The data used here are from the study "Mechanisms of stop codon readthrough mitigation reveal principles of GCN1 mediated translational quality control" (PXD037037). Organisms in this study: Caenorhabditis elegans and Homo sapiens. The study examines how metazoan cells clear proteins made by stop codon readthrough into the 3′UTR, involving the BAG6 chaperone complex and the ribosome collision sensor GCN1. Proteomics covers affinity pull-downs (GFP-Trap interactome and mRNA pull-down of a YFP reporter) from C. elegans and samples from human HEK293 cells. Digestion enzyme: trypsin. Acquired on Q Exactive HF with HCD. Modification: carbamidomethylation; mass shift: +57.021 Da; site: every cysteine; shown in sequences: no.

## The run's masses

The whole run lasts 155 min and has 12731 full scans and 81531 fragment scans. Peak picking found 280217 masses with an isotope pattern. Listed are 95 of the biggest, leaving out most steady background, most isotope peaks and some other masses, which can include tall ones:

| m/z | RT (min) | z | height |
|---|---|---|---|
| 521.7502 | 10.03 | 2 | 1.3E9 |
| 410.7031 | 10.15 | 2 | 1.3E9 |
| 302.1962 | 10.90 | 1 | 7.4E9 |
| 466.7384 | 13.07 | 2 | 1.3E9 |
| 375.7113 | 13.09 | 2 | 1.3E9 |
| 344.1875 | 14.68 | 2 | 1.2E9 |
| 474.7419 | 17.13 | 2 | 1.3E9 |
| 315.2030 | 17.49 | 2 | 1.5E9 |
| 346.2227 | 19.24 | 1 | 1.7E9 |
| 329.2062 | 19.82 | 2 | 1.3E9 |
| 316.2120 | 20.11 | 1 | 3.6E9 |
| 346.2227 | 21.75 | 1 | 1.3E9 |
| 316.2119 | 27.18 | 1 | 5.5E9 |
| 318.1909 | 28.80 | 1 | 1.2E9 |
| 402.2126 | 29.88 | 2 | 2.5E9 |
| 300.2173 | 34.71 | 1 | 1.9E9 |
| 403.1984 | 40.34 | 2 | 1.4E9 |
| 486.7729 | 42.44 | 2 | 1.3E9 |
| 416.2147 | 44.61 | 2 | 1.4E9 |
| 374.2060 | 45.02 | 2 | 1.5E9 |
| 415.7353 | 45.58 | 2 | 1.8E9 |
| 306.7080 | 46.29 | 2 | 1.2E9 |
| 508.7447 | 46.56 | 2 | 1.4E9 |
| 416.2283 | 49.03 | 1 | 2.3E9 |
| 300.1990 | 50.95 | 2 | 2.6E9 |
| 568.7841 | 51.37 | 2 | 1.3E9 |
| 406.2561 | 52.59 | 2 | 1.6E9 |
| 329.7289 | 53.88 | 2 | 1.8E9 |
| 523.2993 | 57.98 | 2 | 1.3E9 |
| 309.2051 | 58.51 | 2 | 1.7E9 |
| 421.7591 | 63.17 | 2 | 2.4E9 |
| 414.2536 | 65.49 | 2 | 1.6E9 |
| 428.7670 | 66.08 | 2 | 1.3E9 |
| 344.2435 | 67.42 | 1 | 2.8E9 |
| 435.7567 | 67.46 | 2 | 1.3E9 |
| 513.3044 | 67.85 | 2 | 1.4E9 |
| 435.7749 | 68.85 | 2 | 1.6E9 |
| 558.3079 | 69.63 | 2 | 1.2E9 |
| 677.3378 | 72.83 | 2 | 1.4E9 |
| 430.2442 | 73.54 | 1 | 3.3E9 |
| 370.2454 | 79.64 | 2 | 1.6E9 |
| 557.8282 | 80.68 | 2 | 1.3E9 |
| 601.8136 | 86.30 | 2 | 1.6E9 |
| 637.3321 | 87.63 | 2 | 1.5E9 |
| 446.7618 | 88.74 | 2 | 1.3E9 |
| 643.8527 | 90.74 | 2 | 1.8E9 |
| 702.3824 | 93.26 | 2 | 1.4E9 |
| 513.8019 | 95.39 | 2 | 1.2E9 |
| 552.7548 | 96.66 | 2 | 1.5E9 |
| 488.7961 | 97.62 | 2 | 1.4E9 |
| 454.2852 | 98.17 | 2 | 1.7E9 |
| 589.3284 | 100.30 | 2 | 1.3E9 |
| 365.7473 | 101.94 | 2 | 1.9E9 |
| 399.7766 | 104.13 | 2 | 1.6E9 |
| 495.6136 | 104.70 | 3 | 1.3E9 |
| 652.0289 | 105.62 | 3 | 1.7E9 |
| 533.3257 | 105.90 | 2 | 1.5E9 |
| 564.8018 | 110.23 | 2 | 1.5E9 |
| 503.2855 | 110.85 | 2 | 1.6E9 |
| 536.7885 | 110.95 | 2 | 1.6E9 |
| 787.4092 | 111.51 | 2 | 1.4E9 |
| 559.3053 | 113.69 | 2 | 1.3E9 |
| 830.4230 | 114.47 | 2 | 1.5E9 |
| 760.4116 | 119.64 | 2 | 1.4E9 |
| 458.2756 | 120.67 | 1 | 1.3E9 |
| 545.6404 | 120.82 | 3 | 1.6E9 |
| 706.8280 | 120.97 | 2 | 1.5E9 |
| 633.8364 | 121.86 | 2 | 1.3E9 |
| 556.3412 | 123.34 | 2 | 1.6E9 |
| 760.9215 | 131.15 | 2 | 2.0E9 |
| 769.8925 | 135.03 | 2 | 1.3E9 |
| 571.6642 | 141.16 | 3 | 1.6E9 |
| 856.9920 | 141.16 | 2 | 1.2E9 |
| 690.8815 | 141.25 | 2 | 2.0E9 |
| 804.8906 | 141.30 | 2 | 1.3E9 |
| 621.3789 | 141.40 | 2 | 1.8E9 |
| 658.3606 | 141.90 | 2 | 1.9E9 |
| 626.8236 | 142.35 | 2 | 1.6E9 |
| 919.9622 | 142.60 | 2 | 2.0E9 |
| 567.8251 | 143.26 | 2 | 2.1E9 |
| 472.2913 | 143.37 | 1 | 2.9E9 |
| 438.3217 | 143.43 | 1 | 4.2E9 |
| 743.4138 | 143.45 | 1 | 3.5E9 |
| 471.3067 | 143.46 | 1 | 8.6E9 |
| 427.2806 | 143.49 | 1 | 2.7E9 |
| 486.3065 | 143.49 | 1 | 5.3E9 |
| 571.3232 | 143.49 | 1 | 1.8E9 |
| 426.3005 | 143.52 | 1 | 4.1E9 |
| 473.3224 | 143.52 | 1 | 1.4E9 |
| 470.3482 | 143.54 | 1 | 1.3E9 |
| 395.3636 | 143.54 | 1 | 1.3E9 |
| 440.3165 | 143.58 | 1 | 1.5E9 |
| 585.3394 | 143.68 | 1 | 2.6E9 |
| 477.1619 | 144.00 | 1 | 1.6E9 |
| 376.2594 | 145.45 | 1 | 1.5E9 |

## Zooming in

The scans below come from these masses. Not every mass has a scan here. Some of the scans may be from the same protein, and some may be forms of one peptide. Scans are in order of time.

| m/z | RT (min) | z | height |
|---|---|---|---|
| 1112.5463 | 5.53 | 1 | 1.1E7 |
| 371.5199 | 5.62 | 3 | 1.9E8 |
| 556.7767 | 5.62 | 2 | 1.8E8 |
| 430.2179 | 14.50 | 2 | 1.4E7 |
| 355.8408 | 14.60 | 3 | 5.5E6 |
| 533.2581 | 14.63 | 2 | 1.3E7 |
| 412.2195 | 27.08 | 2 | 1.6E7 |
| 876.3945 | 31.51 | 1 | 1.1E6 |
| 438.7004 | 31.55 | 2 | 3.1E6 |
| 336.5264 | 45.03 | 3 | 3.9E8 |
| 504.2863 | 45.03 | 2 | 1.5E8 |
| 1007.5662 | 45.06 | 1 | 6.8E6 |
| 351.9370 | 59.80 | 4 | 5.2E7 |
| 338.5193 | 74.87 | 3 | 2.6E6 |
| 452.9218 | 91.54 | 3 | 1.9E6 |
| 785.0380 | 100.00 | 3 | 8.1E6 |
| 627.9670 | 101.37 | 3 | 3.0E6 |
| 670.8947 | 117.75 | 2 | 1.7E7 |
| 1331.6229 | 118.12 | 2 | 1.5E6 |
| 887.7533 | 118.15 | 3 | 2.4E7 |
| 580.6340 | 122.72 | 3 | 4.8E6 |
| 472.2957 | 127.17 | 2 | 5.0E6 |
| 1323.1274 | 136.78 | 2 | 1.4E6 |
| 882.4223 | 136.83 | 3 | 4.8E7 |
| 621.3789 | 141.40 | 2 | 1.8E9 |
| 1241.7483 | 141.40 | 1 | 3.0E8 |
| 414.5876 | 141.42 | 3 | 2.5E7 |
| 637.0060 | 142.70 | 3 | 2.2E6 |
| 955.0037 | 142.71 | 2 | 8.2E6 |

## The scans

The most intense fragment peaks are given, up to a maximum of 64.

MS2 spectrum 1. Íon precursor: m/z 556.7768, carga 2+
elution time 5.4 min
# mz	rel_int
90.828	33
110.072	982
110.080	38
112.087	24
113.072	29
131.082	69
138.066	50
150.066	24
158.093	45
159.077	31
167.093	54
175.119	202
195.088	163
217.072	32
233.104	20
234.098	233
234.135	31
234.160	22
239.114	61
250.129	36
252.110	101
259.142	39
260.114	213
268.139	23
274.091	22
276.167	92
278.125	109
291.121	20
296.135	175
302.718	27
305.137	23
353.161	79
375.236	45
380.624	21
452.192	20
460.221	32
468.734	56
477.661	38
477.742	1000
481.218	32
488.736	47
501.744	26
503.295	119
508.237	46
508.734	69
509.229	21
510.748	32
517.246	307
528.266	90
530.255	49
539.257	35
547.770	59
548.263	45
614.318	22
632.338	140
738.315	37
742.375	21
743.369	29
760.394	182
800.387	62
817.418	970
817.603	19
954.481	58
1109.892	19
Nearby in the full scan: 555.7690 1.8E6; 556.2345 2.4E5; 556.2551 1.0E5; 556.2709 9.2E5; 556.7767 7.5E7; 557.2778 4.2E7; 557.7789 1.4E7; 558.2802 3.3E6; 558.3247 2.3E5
Interpretation: GTHGQEQVTR (confidence 99%)
Annotated peaks: 175.119 [y1 +R]; 276.167 [y2 +T]; 375.236 [y3 +V]; 503.295 [y4 +Q]; 632.338 [y5 +E]; 760.394 [y6 +Q]; 817.418 [y7 +G]; 954.481 [y8 +H]; 477.742 [y8++]; 528.266 [y9++ +T]; 159.077 [b2 +GT]; 296.135 [b3 +H]; 353.161 [b4 +G]; 481.218 [b5 +Q]; 738.315 [b7 +EQ]; 158.093 [y1-NH3]; 259.142 [y2-NH3]; 743.369 [y6-NH3]; 800.387 [y7-NH3]; 468.734 [y8-H2O++]; 278.125 [b3-H2O]; 131.082 [a2]; 268.139 [a3]; 547.770 [prec-H2O++]; 548.263 [prec-NH3++]; 167.093 [int. HG-CO]; 195.088 [int. HG]; 239.114 [int. TH]; 452.192 [int. HGQE]; 110.072 [imm H]; 112.087 [imm R-NH3]

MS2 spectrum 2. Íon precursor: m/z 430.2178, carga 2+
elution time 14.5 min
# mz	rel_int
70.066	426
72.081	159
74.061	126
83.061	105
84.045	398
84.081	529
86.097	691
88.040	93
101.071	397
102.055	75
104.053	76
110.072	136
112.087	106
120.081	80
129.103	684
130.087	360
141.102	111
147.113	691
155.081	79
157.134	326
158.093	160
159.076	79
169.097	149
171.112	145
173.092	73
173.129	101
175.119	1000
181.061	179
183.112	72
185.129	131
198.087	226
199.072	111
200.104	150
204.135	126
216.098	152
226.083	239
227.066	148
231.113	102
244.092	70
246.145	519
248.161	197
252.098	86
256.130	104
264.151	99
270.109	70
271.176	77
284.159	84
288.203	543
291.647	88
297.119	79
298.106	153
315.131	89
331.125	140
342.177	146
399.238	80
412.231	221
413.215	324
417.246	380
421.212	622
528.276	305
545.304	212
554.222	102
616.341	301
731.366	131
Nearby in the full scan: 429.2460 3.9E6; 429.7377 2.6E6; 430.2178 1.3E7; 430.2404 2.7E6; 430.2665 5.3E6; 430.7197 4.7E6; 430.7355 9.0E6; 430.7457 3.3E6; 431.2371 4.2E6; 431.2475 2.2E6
Interpretation: QDAQEIR (confidence 99%)
Annotated peaks: 175.119 [y1 +R]; 288.203 [y2 +I]; 417.246 [y3 +E]; 545.304 [y4 +Q]; 616.341 [y5 +A]; 731.366 [y6 +D]; 244.092 [b2 +QD]; 315.131 [b3 +A]; 158.093 [y1-NH3]; 271.176 [y2-NH3]; 399.238 [y3-H2O]; 528.276 [y4-NH3]; 264.151 [y4-H2O++]; 226.083 [b2-H2O]; 227.066 [b2-NH3]; 297.119 [b3-H2O]; 298.106 [b3-NH3]; 554.222 [b5-H2O]; 101.071 [a1]; 216.098 [a2]; 421.212 [prec-H2O++]; 200.104 [int. AQ]; 84.045 [imm E-H2O]; 86.097 [imm L/I]; 88.040 [imm D]; 102.055 [imm E]; 112.087 [imm R-NH3]

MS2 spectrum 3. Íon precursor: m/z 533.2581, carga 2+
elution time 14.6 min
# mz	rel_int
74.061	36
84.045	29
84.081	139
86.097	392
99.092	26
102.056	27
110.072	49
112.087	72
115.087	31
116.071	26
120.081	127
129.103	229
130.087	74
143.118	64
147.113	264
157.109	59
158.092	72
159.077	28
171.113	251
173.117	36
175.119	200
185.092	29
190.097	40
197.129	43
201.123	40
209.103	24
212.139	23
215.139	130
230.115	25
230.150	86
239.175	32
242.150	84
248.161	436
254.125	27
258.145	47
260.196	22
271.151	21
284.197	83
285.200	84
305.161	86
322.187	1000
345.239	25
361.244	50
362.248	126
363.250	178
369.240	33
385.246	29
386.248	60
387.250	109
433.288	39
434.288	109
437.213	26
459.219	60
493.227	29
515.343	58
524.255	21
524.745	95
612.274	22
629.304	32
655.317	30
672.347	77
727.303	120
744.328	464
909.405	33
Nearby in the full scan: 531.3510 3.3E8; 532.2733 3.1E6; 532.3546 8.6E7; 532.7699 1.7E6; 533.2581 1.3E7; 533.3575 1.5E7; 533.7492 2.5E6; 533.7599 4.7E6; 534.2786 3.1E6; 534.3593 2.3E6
Interpretation: RNQTEDFR (confidence 99%)
Annotated peaks: 175.119 [y1 +R]; 322.187 [y2 +F]; 437.213 [y3 +D]; 909.405 [y7]; 271.151 [b2 +RN]; 629.304 [b5 +QTE]; 744.328 [b6 +D]; 157.109 [y1-H2O]; 158.092 [y1-NH3]; 305.161 [y2-NH3]; 254.125 [b2-NH3]; 612.274 [b5-NH3]; 727.303 [b6-NH3]; 524.255 [prec-H2O++]; 524.745 [prec-NH3++]; 74.061 [imm T]; 84.045 [imm E-H2O]; 102.056 [imm E]; 112.087 [imm R-NH3]; 120.081 [imm F]

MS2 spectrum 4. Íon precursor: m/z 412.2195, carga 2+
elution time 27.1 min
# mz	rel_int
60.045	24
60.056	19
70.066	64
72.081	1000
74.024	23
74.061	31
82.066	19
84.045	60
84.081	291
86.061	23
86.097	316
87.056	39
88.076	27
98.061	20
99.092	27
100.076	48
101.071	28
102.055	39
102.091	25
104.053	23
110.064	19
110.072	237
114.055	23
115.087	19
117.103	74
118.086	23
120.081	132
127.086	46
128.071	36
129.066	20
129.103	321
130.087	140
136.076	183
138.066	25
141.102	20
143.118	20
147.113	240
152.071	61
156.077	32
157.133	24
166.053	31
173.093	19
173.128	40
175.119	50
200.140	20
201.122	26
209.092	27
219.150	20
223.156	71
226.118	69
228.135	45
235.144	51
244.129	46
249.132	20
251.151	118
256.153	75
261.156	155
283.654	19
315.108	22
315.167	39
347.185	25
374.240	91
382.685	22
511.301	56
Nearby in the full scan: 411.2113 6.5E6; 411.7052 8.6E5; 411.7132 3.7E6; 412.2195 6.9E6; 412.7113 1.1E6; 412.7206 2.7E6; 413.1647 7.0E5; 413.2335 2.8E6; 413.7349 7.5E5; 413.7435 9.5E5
Interpretation: no reliable match

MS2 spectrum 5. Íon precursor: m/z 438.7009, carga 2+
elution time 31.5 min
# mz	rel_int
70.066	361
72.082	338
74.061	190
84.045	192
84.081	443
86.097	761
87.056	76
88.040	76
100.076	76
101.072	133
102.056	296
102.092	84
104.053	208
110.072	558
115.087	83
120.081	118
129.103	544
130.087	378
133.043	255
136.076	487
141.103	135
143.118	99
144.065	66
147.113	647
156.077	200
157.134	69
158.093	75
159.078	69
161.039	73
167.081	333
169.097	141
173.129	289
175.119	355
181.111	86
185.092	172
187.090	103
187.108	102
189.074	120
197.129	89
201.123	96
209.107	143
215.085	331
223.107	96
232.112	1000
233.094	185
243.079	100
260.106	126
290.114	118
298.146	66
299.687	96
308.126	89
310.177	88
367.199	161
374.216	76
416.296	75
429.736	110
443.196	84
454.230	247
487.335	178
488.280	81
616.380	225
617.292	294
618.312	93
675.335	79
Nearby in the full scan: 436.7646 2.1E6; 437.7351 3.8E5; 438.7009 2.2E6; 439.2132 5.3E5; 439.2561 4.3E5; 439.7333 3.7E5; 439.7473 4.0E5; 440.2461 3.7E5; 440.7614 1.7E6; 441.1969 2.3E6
Interpretation: CVYSGYK (confidence 99%)
Annotated peaks: 147.113 [y1 +K]; 310.177 [y2 +Y]; 367.199 [y3 +G]; 454.230 [y4 +S]; 617.292 [y5 +Y]; 260.106 [b2 +CV]; 129.103 [y1-H2O]; 130.087 [y1-NH3]; 133.043 [a1]; 232.112 [a2]; 290.114 [int. YSG-H2O]; 308.126 [int. YSG]; 72.082 [imm V]; 84.081 [imm K-NH3]; 136.076 [imm Y]

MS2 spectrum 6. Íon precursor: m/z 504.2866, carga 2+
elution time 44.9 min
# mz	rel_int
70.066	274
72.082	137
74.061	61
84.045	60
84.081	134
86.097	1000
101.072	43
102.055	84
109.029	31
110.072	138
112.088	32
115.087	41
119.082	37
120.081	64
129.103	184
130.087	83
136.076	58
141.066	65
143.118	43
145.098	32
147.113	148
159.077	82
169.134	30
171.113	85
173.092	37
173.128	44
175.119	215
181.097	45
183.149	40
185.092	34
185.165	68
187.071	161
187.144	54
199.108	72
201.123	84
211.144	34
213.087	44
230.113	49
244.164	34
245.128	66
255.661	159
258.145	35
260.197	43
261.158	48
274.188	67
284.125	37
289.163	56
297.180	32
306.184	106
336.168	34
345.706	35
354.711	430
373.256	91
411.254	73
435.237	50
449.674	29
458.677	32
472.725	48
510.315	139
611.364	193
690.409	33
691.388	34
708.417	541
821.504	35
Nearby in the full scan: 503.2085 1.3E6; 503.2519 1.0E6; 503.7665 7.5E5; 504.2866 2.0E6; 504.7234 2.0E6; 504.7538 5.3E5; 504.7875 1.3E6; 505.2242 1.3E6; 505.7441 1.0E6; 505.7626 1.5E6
Interpretation: ADLPTHVVR (confidence 99%)
Annotated peaks: 175.119 [y1 +R]; 274.188 [y2 +V]; 373.256 [y3 +V]; 510.315 [y4 +H]; 255.661 [y4++]; 611.364 [y5 +T]; 306.184 [y5++]; 708.417 [y6 +P]; 354.711 [y6++]; 821.504 [y7 +L]; 411.254 [y7++]; 187.071 [b2 +AD]; 297.180 [y5-H2O++]; 690.409 [y6-H2O]; 691.388 [y6-NH3]; 345.706 [y6-H2O++]; 159.077 [a2]; 171.113 [int. PT-CO]; 181.097 [int. PT-H2O]; 183.149 [int. LP-CO]; 199.108 [int. PT]; 211.144 [int. LP]; 336.168 [int. PTH]; 435.237 [int. PTHV]; 70.066 [imm P]; 72.082 [imm V]; 74.061 [imm T]; 86.097 [imm L/I]; 110.072 [imm H]; 112.088 [imm R-NH3]

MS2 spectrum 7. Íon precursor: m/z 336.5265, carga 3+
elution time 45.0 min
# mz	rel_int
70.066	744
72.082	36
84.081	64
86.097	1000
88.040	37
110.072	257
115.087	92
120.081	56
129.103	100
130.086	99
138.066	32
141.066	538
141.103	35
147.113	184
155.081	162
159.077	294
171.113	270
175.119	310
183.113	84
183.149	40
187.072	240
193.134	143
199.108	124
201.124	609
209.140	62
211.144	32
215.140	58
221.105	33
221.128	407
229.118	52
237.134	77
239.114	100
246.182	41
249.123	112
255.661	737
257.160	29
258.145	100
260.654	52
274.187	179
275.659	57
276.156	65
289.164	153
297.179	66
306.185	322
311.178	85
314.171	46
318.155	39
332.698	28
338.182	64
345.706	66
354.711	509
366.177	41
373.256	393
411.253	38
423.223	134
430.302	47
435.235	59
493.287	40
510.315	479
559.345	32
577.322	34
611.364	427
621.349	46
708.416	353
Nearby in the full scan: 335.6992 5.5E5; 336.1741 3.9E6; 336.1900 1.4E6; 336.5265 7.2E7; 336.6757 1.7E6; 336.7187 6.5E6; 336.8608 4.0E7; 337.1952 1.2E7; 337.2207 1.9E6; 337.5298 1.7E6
The same neutral mass as scan 6, in a different charge state and at about the same time. Recurring here: scan 6's y3, y4, y4++, y5, y5++, y6, y6++ and y7++.
Interpretation: ADLPTHVVR (confidence 99%)
Annotated peaks: 175.119 [y1 +R]; 274.187 [y2 +V]; 373.256 [y3 +V]; 510.315 [y4 +H]; 255.661 [y4++]; 611.364 [y5 +T]; 306.185 [y5++]; 708.416 [y6 +P]; 354.711 [y6++]; 411.253 [y7++ +L]; 187.072 [b2 +AD]; 257.160 [y2-NH3]; 493.287 [y4-NH3]; 297.179 [y5-H2O++]; 345.706 [y6-H2O++]; 159.077 [a2]; 171.113 [int. PT-CO]; 183.149 [int. LP-CO]; 199.108 [int. PT]; 201.124 [int. DL-CO]; 209.140 [int. HV-CO]; 211.144 [int. LP]; 221.105 [int. TH-H2O]; 229.118 [int. DL]; 237.134 [int. HV]; 239.114 [int. TH]; 338.182 [int. THV]; 435.235 [int. PTHV]; 70.066 [imm P]; 72.082 [imm V]; 86.097 [imm L/I]; 88.040 [imm D]; 110.072 [imm H]

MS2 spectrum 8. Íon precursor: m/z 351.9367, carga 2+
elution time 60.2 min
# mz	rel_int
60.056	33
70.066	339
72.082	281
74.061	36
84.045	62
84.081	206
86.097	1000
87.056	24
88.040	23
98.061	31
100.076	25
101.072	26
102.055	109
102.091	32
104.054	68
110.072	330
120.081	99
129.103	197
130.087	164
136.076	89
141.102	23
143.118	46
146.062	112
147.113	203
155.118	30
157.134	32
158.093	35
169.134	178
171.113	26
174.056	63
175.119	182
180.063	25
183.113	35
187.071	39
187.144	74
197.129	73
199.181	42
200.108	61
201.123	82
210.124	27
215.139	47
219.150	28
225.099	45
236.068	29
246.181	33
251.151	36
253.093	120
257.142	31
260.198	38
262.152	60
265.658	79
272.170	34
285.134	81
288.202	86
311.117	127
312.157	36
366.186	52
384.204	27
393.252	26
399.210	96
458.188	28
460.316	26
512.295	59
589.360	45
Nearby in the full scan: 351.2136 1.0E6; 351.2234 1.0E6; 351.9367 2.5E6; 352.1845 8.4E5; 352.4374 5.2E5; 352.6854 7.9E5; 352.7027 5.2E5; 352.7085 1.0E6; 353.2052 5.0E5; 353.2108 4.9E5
Interpretation: none found

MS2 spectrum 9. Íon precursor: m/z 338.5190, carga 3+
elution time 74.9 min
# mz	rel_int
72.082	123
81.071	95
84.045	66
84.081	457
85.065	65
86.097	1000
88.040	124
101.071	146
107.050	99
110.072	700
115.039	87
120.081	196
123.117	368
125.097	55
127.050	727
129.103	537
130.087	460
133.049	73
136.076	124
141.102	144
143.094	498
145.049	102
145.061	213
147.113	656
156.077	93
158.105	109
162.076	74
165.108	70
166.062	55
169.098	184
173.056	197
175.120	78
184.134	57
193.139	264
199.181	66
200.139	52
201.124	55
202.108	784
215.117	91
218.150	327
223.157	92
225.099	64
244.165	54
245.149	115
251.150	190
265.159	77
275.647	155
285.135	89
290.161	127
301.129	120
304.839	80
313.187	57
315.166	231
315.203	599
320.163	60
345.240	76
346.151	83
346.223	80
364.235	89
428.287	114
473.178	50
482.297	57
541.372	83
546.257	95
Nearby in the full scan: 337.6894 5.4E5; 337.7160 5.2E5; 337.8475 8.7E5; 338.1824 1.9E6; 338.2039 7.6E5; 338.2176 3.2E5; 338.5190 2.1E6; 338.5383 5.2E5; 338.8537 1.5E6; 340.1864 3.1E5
Interpretation: GDFH(ox)LLPAK (confidence 75%); or something else (confidence 25%)
Annotated peaks: 147.113 [y1 +K]; 218.150 [y2 +A]; 315.203 [y3 +P]; 158.105 [y3++]; 428.287 [y4 +L]; 541.372 [y5 +L]; 173.056 [b2 +GD]; 473.178 [b4 +FH(ox)]; 129.103 [y1-H2O]; 130.087 [y1-NH3]; 200.139 [y2-H2O]; 201.124 [y2-NH3]; 145.061 [a2]; 84.081 [imm K-NH3]; 86.097 [imm L/I]; 88.040 [imm D]; 110.072 [imm H]; 120.081 [imm F]

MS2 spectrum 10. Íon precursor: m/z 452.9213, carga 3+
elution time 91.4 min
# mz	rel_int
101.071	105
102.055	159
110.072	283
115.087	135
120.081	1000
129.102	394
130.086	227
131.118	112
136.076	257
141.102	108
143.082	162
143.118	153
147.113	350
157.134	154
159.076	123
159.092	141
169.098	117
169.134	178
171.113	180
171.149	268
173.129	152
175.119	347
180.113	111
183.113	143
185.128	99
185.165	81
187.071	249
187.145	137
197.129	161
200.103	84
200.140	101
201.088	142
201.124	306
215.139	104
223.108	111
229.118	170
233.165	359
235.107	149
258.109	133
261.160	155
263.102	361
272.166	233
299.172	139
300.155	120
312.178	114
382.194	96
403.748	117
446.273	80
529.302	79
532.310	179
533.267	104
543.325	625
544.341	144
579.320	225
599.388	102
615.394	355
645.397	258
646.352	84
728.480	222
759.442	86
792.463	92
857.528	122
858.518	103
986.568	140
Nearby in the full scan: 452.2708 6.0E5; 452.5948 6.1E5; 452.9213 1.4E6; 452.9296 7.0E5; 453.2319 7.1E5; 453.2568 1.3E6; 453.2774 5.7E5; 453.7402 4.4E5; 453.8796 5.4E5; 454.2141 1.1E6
Interpretation: IDAAEEIAQLRK (confidence 99%)
Annotated peaks: 147.113 [y1 +K]; 615.394 [y5]; 728.480 [y6 +I]; 857.528 [y7 +E]; 986.568 [y8 +E]; 529.302 [y9++ +A]; 229.118 [b2 +ID]; 300.155 [b3 +A]; 129.102 [y1-H2O]; 130.086 [y1-NH3]; 200.140 [y3-NH3++]; 201.124 [a2]; 101.071 [imm Q]; 102.055 [imm E]

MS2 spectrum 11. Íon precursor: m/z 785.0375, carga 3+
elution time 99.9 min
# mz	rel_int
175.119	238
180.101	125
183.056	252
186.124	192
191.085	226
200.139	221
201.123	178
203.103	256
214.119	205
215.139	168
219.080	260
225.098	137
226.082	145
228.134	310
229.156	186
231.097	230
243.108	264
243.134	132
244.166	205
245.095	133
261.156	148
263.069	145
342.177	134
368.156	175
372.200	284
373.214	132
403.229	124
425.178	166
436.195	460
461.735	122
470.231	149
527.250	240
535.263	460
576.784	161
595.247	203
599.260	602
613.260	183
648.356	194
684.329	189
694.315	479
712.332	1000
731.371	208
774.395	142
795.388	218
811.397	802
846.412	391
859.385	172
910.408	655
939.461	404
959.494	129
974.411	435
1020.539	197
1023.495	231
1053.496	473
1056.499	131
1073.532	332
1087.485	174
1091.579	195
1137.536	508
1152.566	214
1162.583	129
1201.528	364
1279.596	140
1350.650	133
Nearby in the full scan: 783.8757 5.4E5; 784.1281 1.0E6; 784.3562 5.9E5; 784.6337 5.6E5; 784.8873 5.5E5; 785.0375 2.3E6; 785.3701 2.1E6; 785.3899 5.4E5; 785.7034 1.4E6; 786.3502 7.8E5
Interpretation: TEHGSTVVQNVNIDM(ox)IYGGM(ox)R (confidence 99%)
Annotated peaks: 175.119 [y1 +R]; 436.195 [y4 +GGM(ox)]; 599.260 [y5 +Y]; 859.385 [y7 +M(ox)I]; 974.411 [y8 +D]; 1087.485 [y9 +I]; 1201.528 [y10 +N]; 231.097 [b2 +TE]; 368.156 [b3 +H]; 425.178 [b4 +G]; 613.260 [b6 +ST]; 712.332 [b7 +V]; 811.397 [b8 +V]; 939.461 [b9 +Q]; 470.231 [b9++]; 1053.496 [b10 +N]; 527.250 [b10++]; 1152.566 [b11 +V]; 576.784 [b11++]; 372.200 [y4-CH4SO]; 535.263 [y5-CH4SO]; 910.408 [y8-CH4SO]; 1023.495 [y9-CH4SO]; 1137.536 [y10-CH4SO]; 1350.650 [y12-CH4SO]; 595.247 [b6-H2O]; 694.315 [b7-H2O]; 203.103 [a2]; 684.329 [a7]; 186.124 [int. NV-CO]; 200.139 [int. VQ-CO]; 201.123 [int. TV]; 214.119 [int. NV]; 228.134 [int. VQ]; 243.108 [int. QN]; 263.069 [int. DM(ox)]; 342.177 [int. VQN]
Probable co-eluting peptide: M(ox)ASTAAFVELEQGAK (2+, m/z 784.89): 219.080 [b2]; 403.229 [y4]; 774.395 [y7]; 1020.539 [y9]; 1091.579 [y10]

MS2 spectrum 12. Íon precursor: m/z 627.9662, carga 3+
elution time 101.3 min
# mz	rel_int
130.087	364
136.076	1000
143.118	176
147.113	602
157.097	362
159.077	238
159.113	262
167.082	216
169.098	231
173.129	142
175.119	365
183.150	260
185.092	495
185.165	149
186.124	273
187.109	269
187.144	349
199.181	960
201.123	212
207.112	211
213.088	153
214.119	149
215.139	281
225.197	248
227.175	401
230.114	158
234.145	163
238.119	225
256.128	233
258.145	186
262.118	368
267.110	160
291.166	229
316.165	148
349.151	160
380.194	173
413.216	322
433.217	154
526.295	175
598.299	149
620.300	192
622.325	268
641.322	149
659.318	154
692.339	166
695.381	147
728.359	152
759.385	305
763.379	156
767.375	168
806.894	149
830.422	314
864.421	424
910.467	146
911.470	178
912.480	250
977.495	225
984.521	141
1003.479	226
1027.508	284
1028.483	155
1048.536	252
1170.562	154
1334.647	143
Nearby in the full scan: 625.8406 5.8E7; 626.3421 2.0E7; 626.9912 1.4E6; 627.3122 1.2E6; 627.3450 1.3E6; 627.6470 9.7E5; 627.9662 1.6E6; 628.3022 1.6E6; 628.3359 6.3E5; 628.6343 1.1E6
Interpretation: GDPSAASTFAFAHAM(ox)IGSK (confidence 99%)
Annotated peaks: 147.113 [y1 +K]; 234.145 [y2 +S]; 291.166 [y3 +G]; 622.325 [y6 +AM(ox)I]; 759.385 [y7 +H]; 380.194 [y7++]; 830.422 [y8 +A]; 977.495 [y9 +F]; 1048.536 [y10 +A]; 598.299 [y11++ +F]; 692.339 [y13++ +ST]; 763.379 [y15++ +AA]; 806.894 [y16++ +S]; 130.087 [y1-NH3]; 695.381 [y7-CH4SO]; 984.521 [y10-CH4SO]; 230.114 [int. SAA]; 238.119 [int. PSA-H2O]; 256.128 [int. PSA]; 258.145 [int. IGS]

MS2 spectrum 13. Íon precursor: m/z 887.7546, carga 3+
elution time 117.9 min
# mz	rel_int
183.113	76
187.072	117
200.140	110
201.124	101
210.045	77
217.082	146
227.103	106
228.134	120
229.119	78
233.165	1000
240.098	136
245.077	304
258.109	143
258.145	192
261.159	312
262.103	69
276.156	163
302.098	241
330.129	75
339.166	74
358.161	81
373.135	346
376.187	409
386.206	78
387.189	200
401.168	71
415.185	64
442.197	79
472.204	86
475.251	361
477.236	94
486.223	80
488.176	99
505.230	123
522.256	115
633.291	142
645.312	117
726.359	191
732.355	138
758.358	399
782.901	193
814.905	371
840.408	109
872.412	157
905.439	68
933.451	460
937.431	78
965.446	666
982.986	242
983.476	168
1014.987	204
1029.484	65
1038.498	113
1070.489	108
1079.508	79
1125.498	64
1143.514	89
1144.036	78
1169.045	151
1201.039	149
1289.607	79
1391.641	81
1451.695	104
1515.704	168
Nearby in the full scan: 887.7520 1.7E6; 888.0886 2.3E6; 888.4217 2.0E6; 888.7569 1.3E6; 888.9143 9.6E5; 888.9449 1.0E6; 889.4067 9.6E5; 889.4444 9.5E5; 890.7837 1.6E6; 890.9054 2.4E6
Interpretation: FLDEQVGEDLPEPVRAEM(ox)DAQEK (confidence 99%)
Annotated peaks: 276.156 [y2 +EK]; 475.251 [y4 +AQ]; 1289.607 [y11]; 645.312 [y11++]; 1515.704 [y13 +PE]; 758.358 [y13++]; 814.905 [y14++ +L]; 872.412 [y15++ +D]; 965.446 [y17++ +GE]; 1014.987 [y18++ +V]; 1201.039 [y21++ +DEQ]; 261.159 [b2 +FL]; 376.187 [b3 +D]; 505.230 [b4 +E]; 633.291 [b5 +Q]; 732.355 [b6 +V]; 258.145 [y2-H2O]; 386.206 [y3-H2O]; 387.189 [y3-NH3]; 726.359 [y13-CH4SO++]; 782.901 [y14-CH4SO++]; 933.451 [y17-CH4SO++]; 982.986 [y18-CH4SO++]; 1070.489 [y19-NH3++]; 1169.045 [y21-CH4SO++]; 233.165 [a2]; 477.236 [a4]; 187.072 [int. GE]; 200.140 [int. QV-CO]; 201.124 [int. LD-CO]; 217.082 [int. DE-CO]; 227.103 [int. PE]; 228.134 [int. QV]; 229.119 [int. LD]; 240.098 [int. EQ-H2O]; 245.077 [int. DE]; 258.109 [int. EQ]; 302.098 [int. GED]; 358.161 [int. LDE]; 373.135 [int. DEQ]; 401.168 [int. VGED]; 415.185 [int. GEDL]; 472.204 [int. DEQV]; 486.223 [int. LDEQ]

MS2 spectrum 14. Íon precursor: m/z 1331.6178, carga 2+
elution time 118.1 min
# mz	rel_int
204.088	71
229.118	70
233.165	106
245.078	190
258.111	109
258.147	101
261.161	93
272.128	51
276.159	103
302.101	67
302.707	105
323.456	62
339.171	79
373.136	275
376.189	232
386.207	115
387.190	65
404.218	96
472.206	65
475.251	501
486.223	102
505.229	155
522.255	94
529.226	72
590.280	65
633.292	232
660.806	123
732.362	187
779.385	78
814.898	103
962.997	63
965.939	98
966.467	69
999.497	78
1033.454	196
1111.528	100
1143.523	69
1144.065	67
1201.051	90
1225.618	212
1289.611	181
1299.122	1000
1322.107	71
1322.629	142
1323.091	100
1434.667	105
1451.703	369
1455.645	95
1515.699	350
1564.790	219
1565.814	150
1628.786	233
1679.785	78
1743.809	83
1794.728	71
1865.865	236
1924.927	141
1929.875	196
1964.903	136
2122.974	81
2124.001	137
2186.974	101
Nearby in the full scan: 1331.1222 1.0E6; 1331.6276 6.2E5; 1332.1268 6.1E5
Interpretation: FLDEQVGEDLPEPVRAEM(ox)DAQEK picked at isotope +1 (confidence 90%)
Annotated peaks: 276.159 [y2 +EK]; 404.218 [y3 +Q]; 475.251 [y4 +A]; 590.280 [y5 +D]; 1289.611 [y11]; 1515.699 [y13 +PE]; 1628.786 [y14 +L]; 814.898 [y14++]; 1743.809 [y15 +D]; 1929.875 [y17 +GE]; 1143.523 [y20++ +EQV]; 1201.051 [y21++ +D]; 261.161 [b2 +FL]; 376.189 [b3 +D]; 505.229 [b4 +E]; 633.292 [b5 +Q]; 732.362 [b6 +V]; 1033.454 [b9 +GED]; 1924.927 [b17]; 2186.974 [b19 +M(ox)D]; 258.147 [y2-H2O]; 386.207 [y3-H2O]; 387.190 [y3-NH3]; 1225.618 [y11-CH4SO]; 1564.790 [y14-CH4SO]; 1111.528 [y20-CH4SO++]; 233.165 [a2]; 1299.122 [prec-CH4SO++]; 1322.107 [prec-H2O++]; 1322.629 [prec-NH3++]; 229.118 [int. LD]; 245.078 [int. DE]; 258.111 [int. EQ]; 302.101 [int. GED]; 373.136 [int. DEQ]; 472.206 [int. DEQV]; 486.223 [int. LDEQ]

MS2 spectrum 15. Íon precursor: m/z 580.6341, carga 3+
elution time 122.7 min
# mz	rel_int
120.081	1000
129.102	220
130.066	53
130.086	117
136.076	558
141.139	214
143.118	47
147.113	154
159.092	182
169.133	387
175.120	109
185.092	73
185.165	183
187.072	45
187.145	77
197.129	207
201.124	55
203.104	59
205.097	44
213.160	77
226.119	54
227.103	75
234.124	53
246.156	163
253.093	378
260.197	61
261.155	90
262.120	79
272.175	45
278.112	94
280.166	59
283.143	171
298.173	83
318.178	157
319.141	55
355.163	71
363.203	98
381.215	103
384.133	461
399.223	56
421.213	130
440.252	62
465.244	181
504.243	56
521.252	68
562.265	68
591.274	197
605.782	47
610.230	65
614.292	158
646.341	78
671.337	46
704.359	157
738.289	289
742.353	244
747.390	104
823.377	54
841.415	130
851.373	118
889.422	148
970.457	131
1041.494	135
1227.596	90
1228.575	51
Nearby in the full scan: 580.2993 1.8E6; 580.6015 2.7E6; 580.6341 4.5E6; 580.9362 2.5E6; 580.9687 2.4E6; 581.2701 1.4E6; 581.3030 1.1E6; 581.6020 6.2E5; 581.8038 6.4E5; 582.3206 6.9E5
Interpretation: IVGEIGFNYTEEQLK (confidence 99%)
Annotated peaks: 147.113 [y1 +K]; 260.197 [y2 +L]; 646.341 [y5 +EEQ]; 747.390 [y6 +T]; 1228.575 [y10]; 671.337 [y11++ +I]; 213.160 [b2 +IV]; 399.223 [b4 +GE]; 129.102 [y1-H2O]; 130.086 [y1-NH3]; 504.243 [y8-NH3++]; 381.215 [b4-H2O]; 185.165 [a2]; 319.141 [int. GFN]; 120.081 [imm F]; 136.076 [imm Y]

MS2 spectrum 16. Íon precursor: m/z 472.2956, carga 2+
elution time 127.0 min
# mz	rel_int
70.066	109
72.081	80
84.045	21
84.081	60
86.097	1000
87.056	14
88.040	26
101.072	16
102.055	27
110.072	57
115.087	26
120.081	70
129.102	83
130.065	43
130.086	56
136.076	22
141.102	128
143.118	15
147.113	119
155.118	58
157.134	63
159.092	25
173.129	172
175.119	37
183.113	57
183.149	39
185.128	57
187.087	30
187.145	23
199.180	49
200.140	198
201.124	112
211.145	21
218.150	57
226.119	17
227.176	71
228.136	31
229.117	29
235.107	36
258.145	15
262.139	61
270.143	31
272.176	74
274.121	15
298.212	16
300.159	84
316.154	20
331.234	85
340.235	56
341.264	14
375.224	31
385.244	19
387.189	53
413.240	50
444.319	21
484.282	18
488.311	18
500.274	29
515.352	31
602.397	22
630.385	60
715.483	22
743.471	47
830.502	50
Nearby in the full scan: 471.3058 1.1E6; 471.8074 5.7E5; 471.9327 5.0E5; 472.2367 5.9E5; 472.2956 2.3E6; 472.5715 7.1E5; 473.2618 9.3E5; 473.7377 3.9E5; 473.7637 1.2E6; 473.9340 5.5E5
Interpretation: LSLDAILAK (confidence 99%)
Annotated peaks: 147.113 [y1 +K]; 218.150 [y2 +A]; 331.234 [y3 +L]; 444.319 [y4 +I]; 515.352 [y5 +A]; 630.385 [y6 +D]; 743.471 [y7 +L]; 830.502 [y8 +S]; 201.124 [b2 +LS]; 500.274 [b5 +LDA]; 129.102 [y1-H2O]; 130.086 [y1-NH3]; 200.140 [y2-H2O]; 183.113 [b2-H2O]; 173.129 [a2]; 157.134 [int. AI-CO]; 185.128 [int. AI]; 199.180 [int. IL-CO]; 227.176 [int. IL]; 229.117 [int. LD]; 298.212 [int. AIL]; 300.159 [int. LDA]; 387.189 [int. SLDA]; 413.240 [int. LDAI]; 84.081 [imm K-NH3]; 86.097 [imm L/I]; 88.040 [imm D]

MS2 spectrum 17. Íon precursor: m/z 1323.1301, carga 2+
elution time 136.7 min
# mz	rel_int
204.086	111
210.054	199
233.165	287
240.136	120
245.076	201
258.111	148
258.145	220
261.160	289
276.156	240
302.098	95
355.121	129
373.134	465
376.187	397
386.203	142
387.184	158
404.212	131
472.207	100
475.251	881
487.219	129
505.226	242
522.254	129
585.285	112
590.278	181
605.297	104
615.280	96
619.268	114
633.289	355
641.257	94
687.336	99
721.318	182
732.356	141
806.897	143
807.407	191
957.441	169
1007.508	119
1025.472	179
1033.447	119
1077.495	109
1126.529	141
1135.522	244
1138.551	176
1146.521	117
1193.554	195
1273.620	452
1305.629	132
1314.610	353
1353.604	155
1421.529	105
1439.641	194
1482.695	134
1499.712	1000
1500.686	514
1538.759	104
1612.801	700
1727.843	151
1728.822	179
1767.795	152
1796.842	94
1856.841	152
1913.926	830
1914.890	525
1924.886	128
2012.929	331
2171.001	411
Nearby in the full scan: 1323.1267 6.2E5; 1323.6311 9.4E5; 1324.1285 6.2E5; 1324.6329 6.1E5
Relative to scan 13, this peptide measures about 16.00 Da lighter. The peaks in common include scan 13's b2, b3, b4, b5, b6, y2 and y4. Moved by the same mass, divided by the ion's charge: scan 13's y11 to 1273.620, y13 to 1499.712, y14++ to 806.897, y17++ to 957.441.
Interpretation: FLDEQVGEDLPEPVRAEMDAQEK (confidence 99%)
Annotated peaks: 276.156 [y2 +EK]; 404.212 [y3 +Q]; 475.251 [y4 +A]; 590.278 [y5 +D]; 721.318 [y6 +M]; 1077.495 [y9 +RAE]; 1273.620 [y11 +PV]; 1499.712 [y13 +PE]; 1612.801 [y14 +L]; 806.897 [y14++]; 1727.843 [y15 +D]; 1856.841 [y16 +E]; 1913.926 [y17 +G]; 957.441 [y17++]; 2012.929 [y18 +V]; 1135.522 [y20++ +EQ]; 261.160 [b2 +FL]; 376.187 [b3 +D]; 505.226 [b4 +E]; 633.289 [b5 +Q]; 732.356 [b6 +V]; 1033.447 [b9 +GED]; 1146.521 [b10 +L]; 2171.001 [b19]; 258.145 [y2-H2O]; 386.203 [y3-H2O]; 387.184 [y3-NH3]; 1482.695 [y13-NH3]; 1126.529 [y20-H2O++]; 487.219 [b4-H2O]; 615.280 [b5-H2O]; 233.165 [a2]; 605.297 [a5]; 1314.610 [prec-NH3++]; 245.076 [int. DE]; 258.111 [int. EQ]; 302.098 [int. GED]; 373.134 [int. DEQ]

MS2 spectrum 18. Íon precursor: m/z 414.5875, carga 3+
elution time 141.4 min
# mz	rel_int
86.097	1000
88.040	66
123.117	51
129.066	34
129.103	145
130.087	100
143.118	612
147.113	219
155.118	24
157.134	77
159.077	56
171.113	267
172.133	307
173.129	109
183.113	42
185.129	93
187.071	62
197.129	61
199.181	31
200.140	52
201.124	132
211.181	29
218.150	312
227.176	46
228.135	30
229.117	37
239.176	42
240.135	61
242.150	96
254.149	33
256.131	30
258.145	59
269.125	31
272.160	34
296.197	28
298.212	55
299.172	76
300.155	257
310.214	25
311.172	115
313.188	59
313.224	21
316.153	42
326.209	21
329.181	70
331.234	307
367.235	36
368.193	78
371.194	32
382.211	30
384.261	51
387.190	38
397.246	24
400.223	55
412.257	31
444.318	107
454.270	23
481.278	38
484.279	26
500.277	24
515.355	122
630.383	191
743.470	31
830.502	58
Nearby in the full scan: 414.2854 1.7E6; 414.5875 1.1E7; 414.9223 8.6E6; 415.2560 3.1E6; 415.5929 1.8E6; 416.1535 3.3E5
Against scan 16, the neutral mass is about 298.16 Da heavier. The peaks in common include that scan's y1, y2, y3, y4, y5, y6, y7 and y8.
Interpretation: AVAGLSLDAILAK (confidence 99%)
Annotated peaks: 147.113 [y1 +K]; 218.150 [y2 +A]; 331.234 [y3 +L]; 444.318 [y4 +I]; 515.355 [y5 +A]; 630.383 [y6 +D]; 743.470 [y7 +L]; 830.502 [y8 +S]; 171.113 [b2 +AV]; 242.150 [b3 +A]; 299.172 [b4 +G]; 412.257 [b5 +L]; 129.103 [y1-H2O]; 130.087 [y1-NH3]; 200.140 [y2-H2O]; 201.124 [y2-NH3]; 313.224 [y3-H2O]; 481.278 [b6-H2O]; 143.118 [a2]; 384.261 [a5]; 129.066 [int. AG]; 157.134 [int. AI-CO]; 159.077 [int. DA-CO]; 185.129 [int. AI]; 187.071 [int. DA]; 199.181 [int. IL-CO]; 227.176 [int. IL]; 228.135 [int. VAG]; 229.117 [int. LD]; 240.135 [int. GLS-H2O]; 258.145 [int. GLS]; 298.212 [int. AIL]; 300.155 [int. LDA]; 316.153 [int. SLD]; 329.181 [int. AGLS]; 387.190 [int. SLDA]; 86.097 [imm L/I]; 88.040 [imm D]

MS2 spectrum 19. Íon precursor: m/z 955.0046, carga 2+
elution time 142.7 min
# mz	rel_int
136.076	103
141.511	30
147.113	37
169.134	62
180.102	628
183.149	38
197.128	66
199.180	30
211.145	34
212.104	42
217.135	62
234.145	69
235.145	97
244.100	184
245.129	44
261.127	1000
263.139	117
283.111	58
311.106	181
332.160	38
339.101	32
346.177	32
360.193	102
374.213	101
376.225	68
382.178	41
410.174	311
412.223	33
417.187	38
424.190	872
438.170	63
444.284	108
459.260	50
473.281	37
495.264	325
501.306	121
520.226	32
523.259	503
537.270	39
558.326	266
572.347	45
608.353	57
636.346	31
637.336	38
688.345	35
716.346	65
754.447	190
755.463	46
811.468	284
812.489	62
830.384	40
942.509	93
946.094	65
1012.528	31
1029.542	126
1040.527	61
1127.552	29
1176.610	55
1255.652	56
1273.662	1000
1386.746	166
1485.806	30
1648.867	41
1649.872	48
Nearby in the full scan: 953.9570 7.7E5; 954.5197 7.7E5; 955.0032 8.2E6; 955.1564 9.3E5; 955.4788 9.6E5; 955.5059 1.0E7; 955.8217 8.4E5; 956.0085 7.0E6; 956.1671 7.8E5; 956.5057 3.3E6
Interpretation: IM(ox)YVIPFSMGPVGGPLSK (confidence 99%)
Annotated peaks: 147.113 [y1 +K]; 234.145 [y2 +S]; 444.284 [y4 +PL]; 501.306 [y5 +G]; 558.326 [y6 +G]; 754.447 [y8 +PV]; 811.468 [y9 +G]; 942.509 [y10 +M]; 1029.542 [y11 +S]; 1176.610 [y12 +F]; 1273.662 [y13 +P]; 637.336 [y13++]; 1386.746 [y14 +I]; 1485.806 [y15 +V]; 1648.867 [y16 +Y]; 261.127 [b2 +IM(ox)]; 424.190 [b3 +Y]; 523.259 [b4 +V]; 636.346 [b5 +I]; 1255.652 [y13-H2O]; 197.128 [b2-CH4SO]; 360.193 [b3-CH4SO]; 459.260 [b4-CH4SO]; 572.347 [b5-CH4SO]; 495.264 [a4]; 608.353 [a5]; 183.149 [int. IP-CO]; 211.145 [int. IP]; 212.104 [int. GGP]; 217.135 [int. PF-CO]; 235.145 [int. YV-CO]; 245.129 [int. PF]; 263.139 [int. YV]; 283.111 [int. M(ox)Y-CO]; 311.106 [int. M(ox)Y]; 332.160 [int. PFS]; 376.225 [int. YVI]; 410.174 [int. M(ox)YV]; 520.226 [int. PFSMG]; 136.076 [imm Y]; 1649.872 [y16 isotope]

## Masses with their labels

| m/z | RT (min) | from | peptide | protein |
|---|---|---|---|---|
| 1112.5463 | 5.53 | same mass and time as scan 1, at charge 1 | GTHGQEQVTR | rpl-24 |
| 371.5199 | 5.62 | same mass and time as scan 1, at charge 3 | GTHGQEQVTR | rpl-24 |
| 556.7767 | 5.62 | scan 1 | GTHGQEQVTR | rpl-24 |
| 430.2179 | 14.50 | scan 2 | QDAQEIR | pck-2 |
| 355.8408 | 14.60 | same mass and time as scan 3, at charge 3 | RNQTEDFR | rpl-24 |
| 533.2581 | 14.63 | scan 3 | RNQTEDFR | rpl-24 |
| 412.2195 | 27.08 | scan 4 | unknown | - |
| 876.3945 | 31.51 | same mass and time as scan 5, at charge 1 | CVYSGYK | rpl-24 |
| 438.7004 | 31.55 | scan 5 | CVYSGYK | rpl-24 |
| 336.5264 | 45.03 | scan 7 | ADLPTHVVR | cts-1 |
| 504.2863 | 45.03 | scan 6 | ADLPTHVVR | cts-1 |
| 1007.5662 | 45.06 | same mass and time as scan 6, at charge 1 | ADLPTHVVR | cts-1 |
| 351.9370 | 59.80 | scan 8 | unknown | - |
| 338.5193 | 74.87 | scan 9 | GDFH(ox)LLPAK (uncertain) | pck-2, if the peptide is right |
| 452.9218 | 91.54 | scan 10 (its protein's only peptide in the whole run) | IDAAEEIAQLRK | ani-2 (rests on one peptide) |
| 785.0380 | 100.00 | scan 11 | TEHGSTVVQNVNIDM(ox)IYGGM(ox)R | cts-1 |
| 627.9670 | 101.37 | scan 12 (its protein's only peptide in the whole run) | GDPSAASTFAFAHAM(ox)IGSK | fis-2 (rests on one peptide) |
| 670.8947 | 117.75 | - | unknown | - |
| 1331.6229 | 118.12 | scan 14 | FLDEQVGEDLPEPVRAEM(ox)DAQEK picked at isotope +1 | pck-2 |
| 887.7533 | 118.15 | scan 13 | FLDEQVGEDLPEPVRAEM(ox)DAQEK | pck-2 |
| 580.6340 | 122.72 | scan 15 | IVGEIGFNYTEEQLK | cts-1 |
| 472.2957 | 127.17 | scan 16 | LSLDAILAK | rpl-24 |
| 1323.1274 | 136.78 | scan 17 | FLDEQVGEDLPEPVRAEMDAQEK | pck-2 |
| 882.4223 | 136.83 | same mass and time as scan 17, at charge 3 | FLDEQVGEDLPEPVRAEMDAQEK | pck-2 |
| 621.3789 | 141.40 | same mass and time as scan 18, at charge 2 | AVAGLSLDAILAK | rpl-24 |
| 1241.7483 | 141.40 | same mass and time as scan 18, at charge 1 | AVAGLSLDAILAK | rpl-24 |
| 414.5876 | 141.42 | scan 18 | AVAGLSLDAILAK | rpl-24 |
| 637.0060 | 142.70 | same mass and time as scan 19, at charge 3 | IM(ox)YVIPFSMGPVGGPLSK | pck-2 |
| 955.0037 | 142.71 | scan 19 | IM(ox)YVIPFSMGPVGGPLSK | pck-2 |

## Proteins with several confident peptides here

- Scans 1, 3, 5, 16 and 18: 5 peptides of Large ribosomal subunit protein eL24 (rpl-24, O01868). These scans cover residues 6-12, 62-71 and 84-104 of its 159 residues.
- Scans 2, 13, 14, 17 and 19: 3 peptides of Phosphoenolpyruvate carboxykinase [GTP] (pck-2, O02286). These scans cover residues 169-186, 619-625 and 627-649 of its 654 residues. Scan 9 may belong here too.
- Scans 6, 7, 11 and 15: 3 peptides of Probable citrate synthase, mitochondrial (cts-1, P34575). These scans cover residues 55-75, 147-155 and 317-331 of its 468 residues.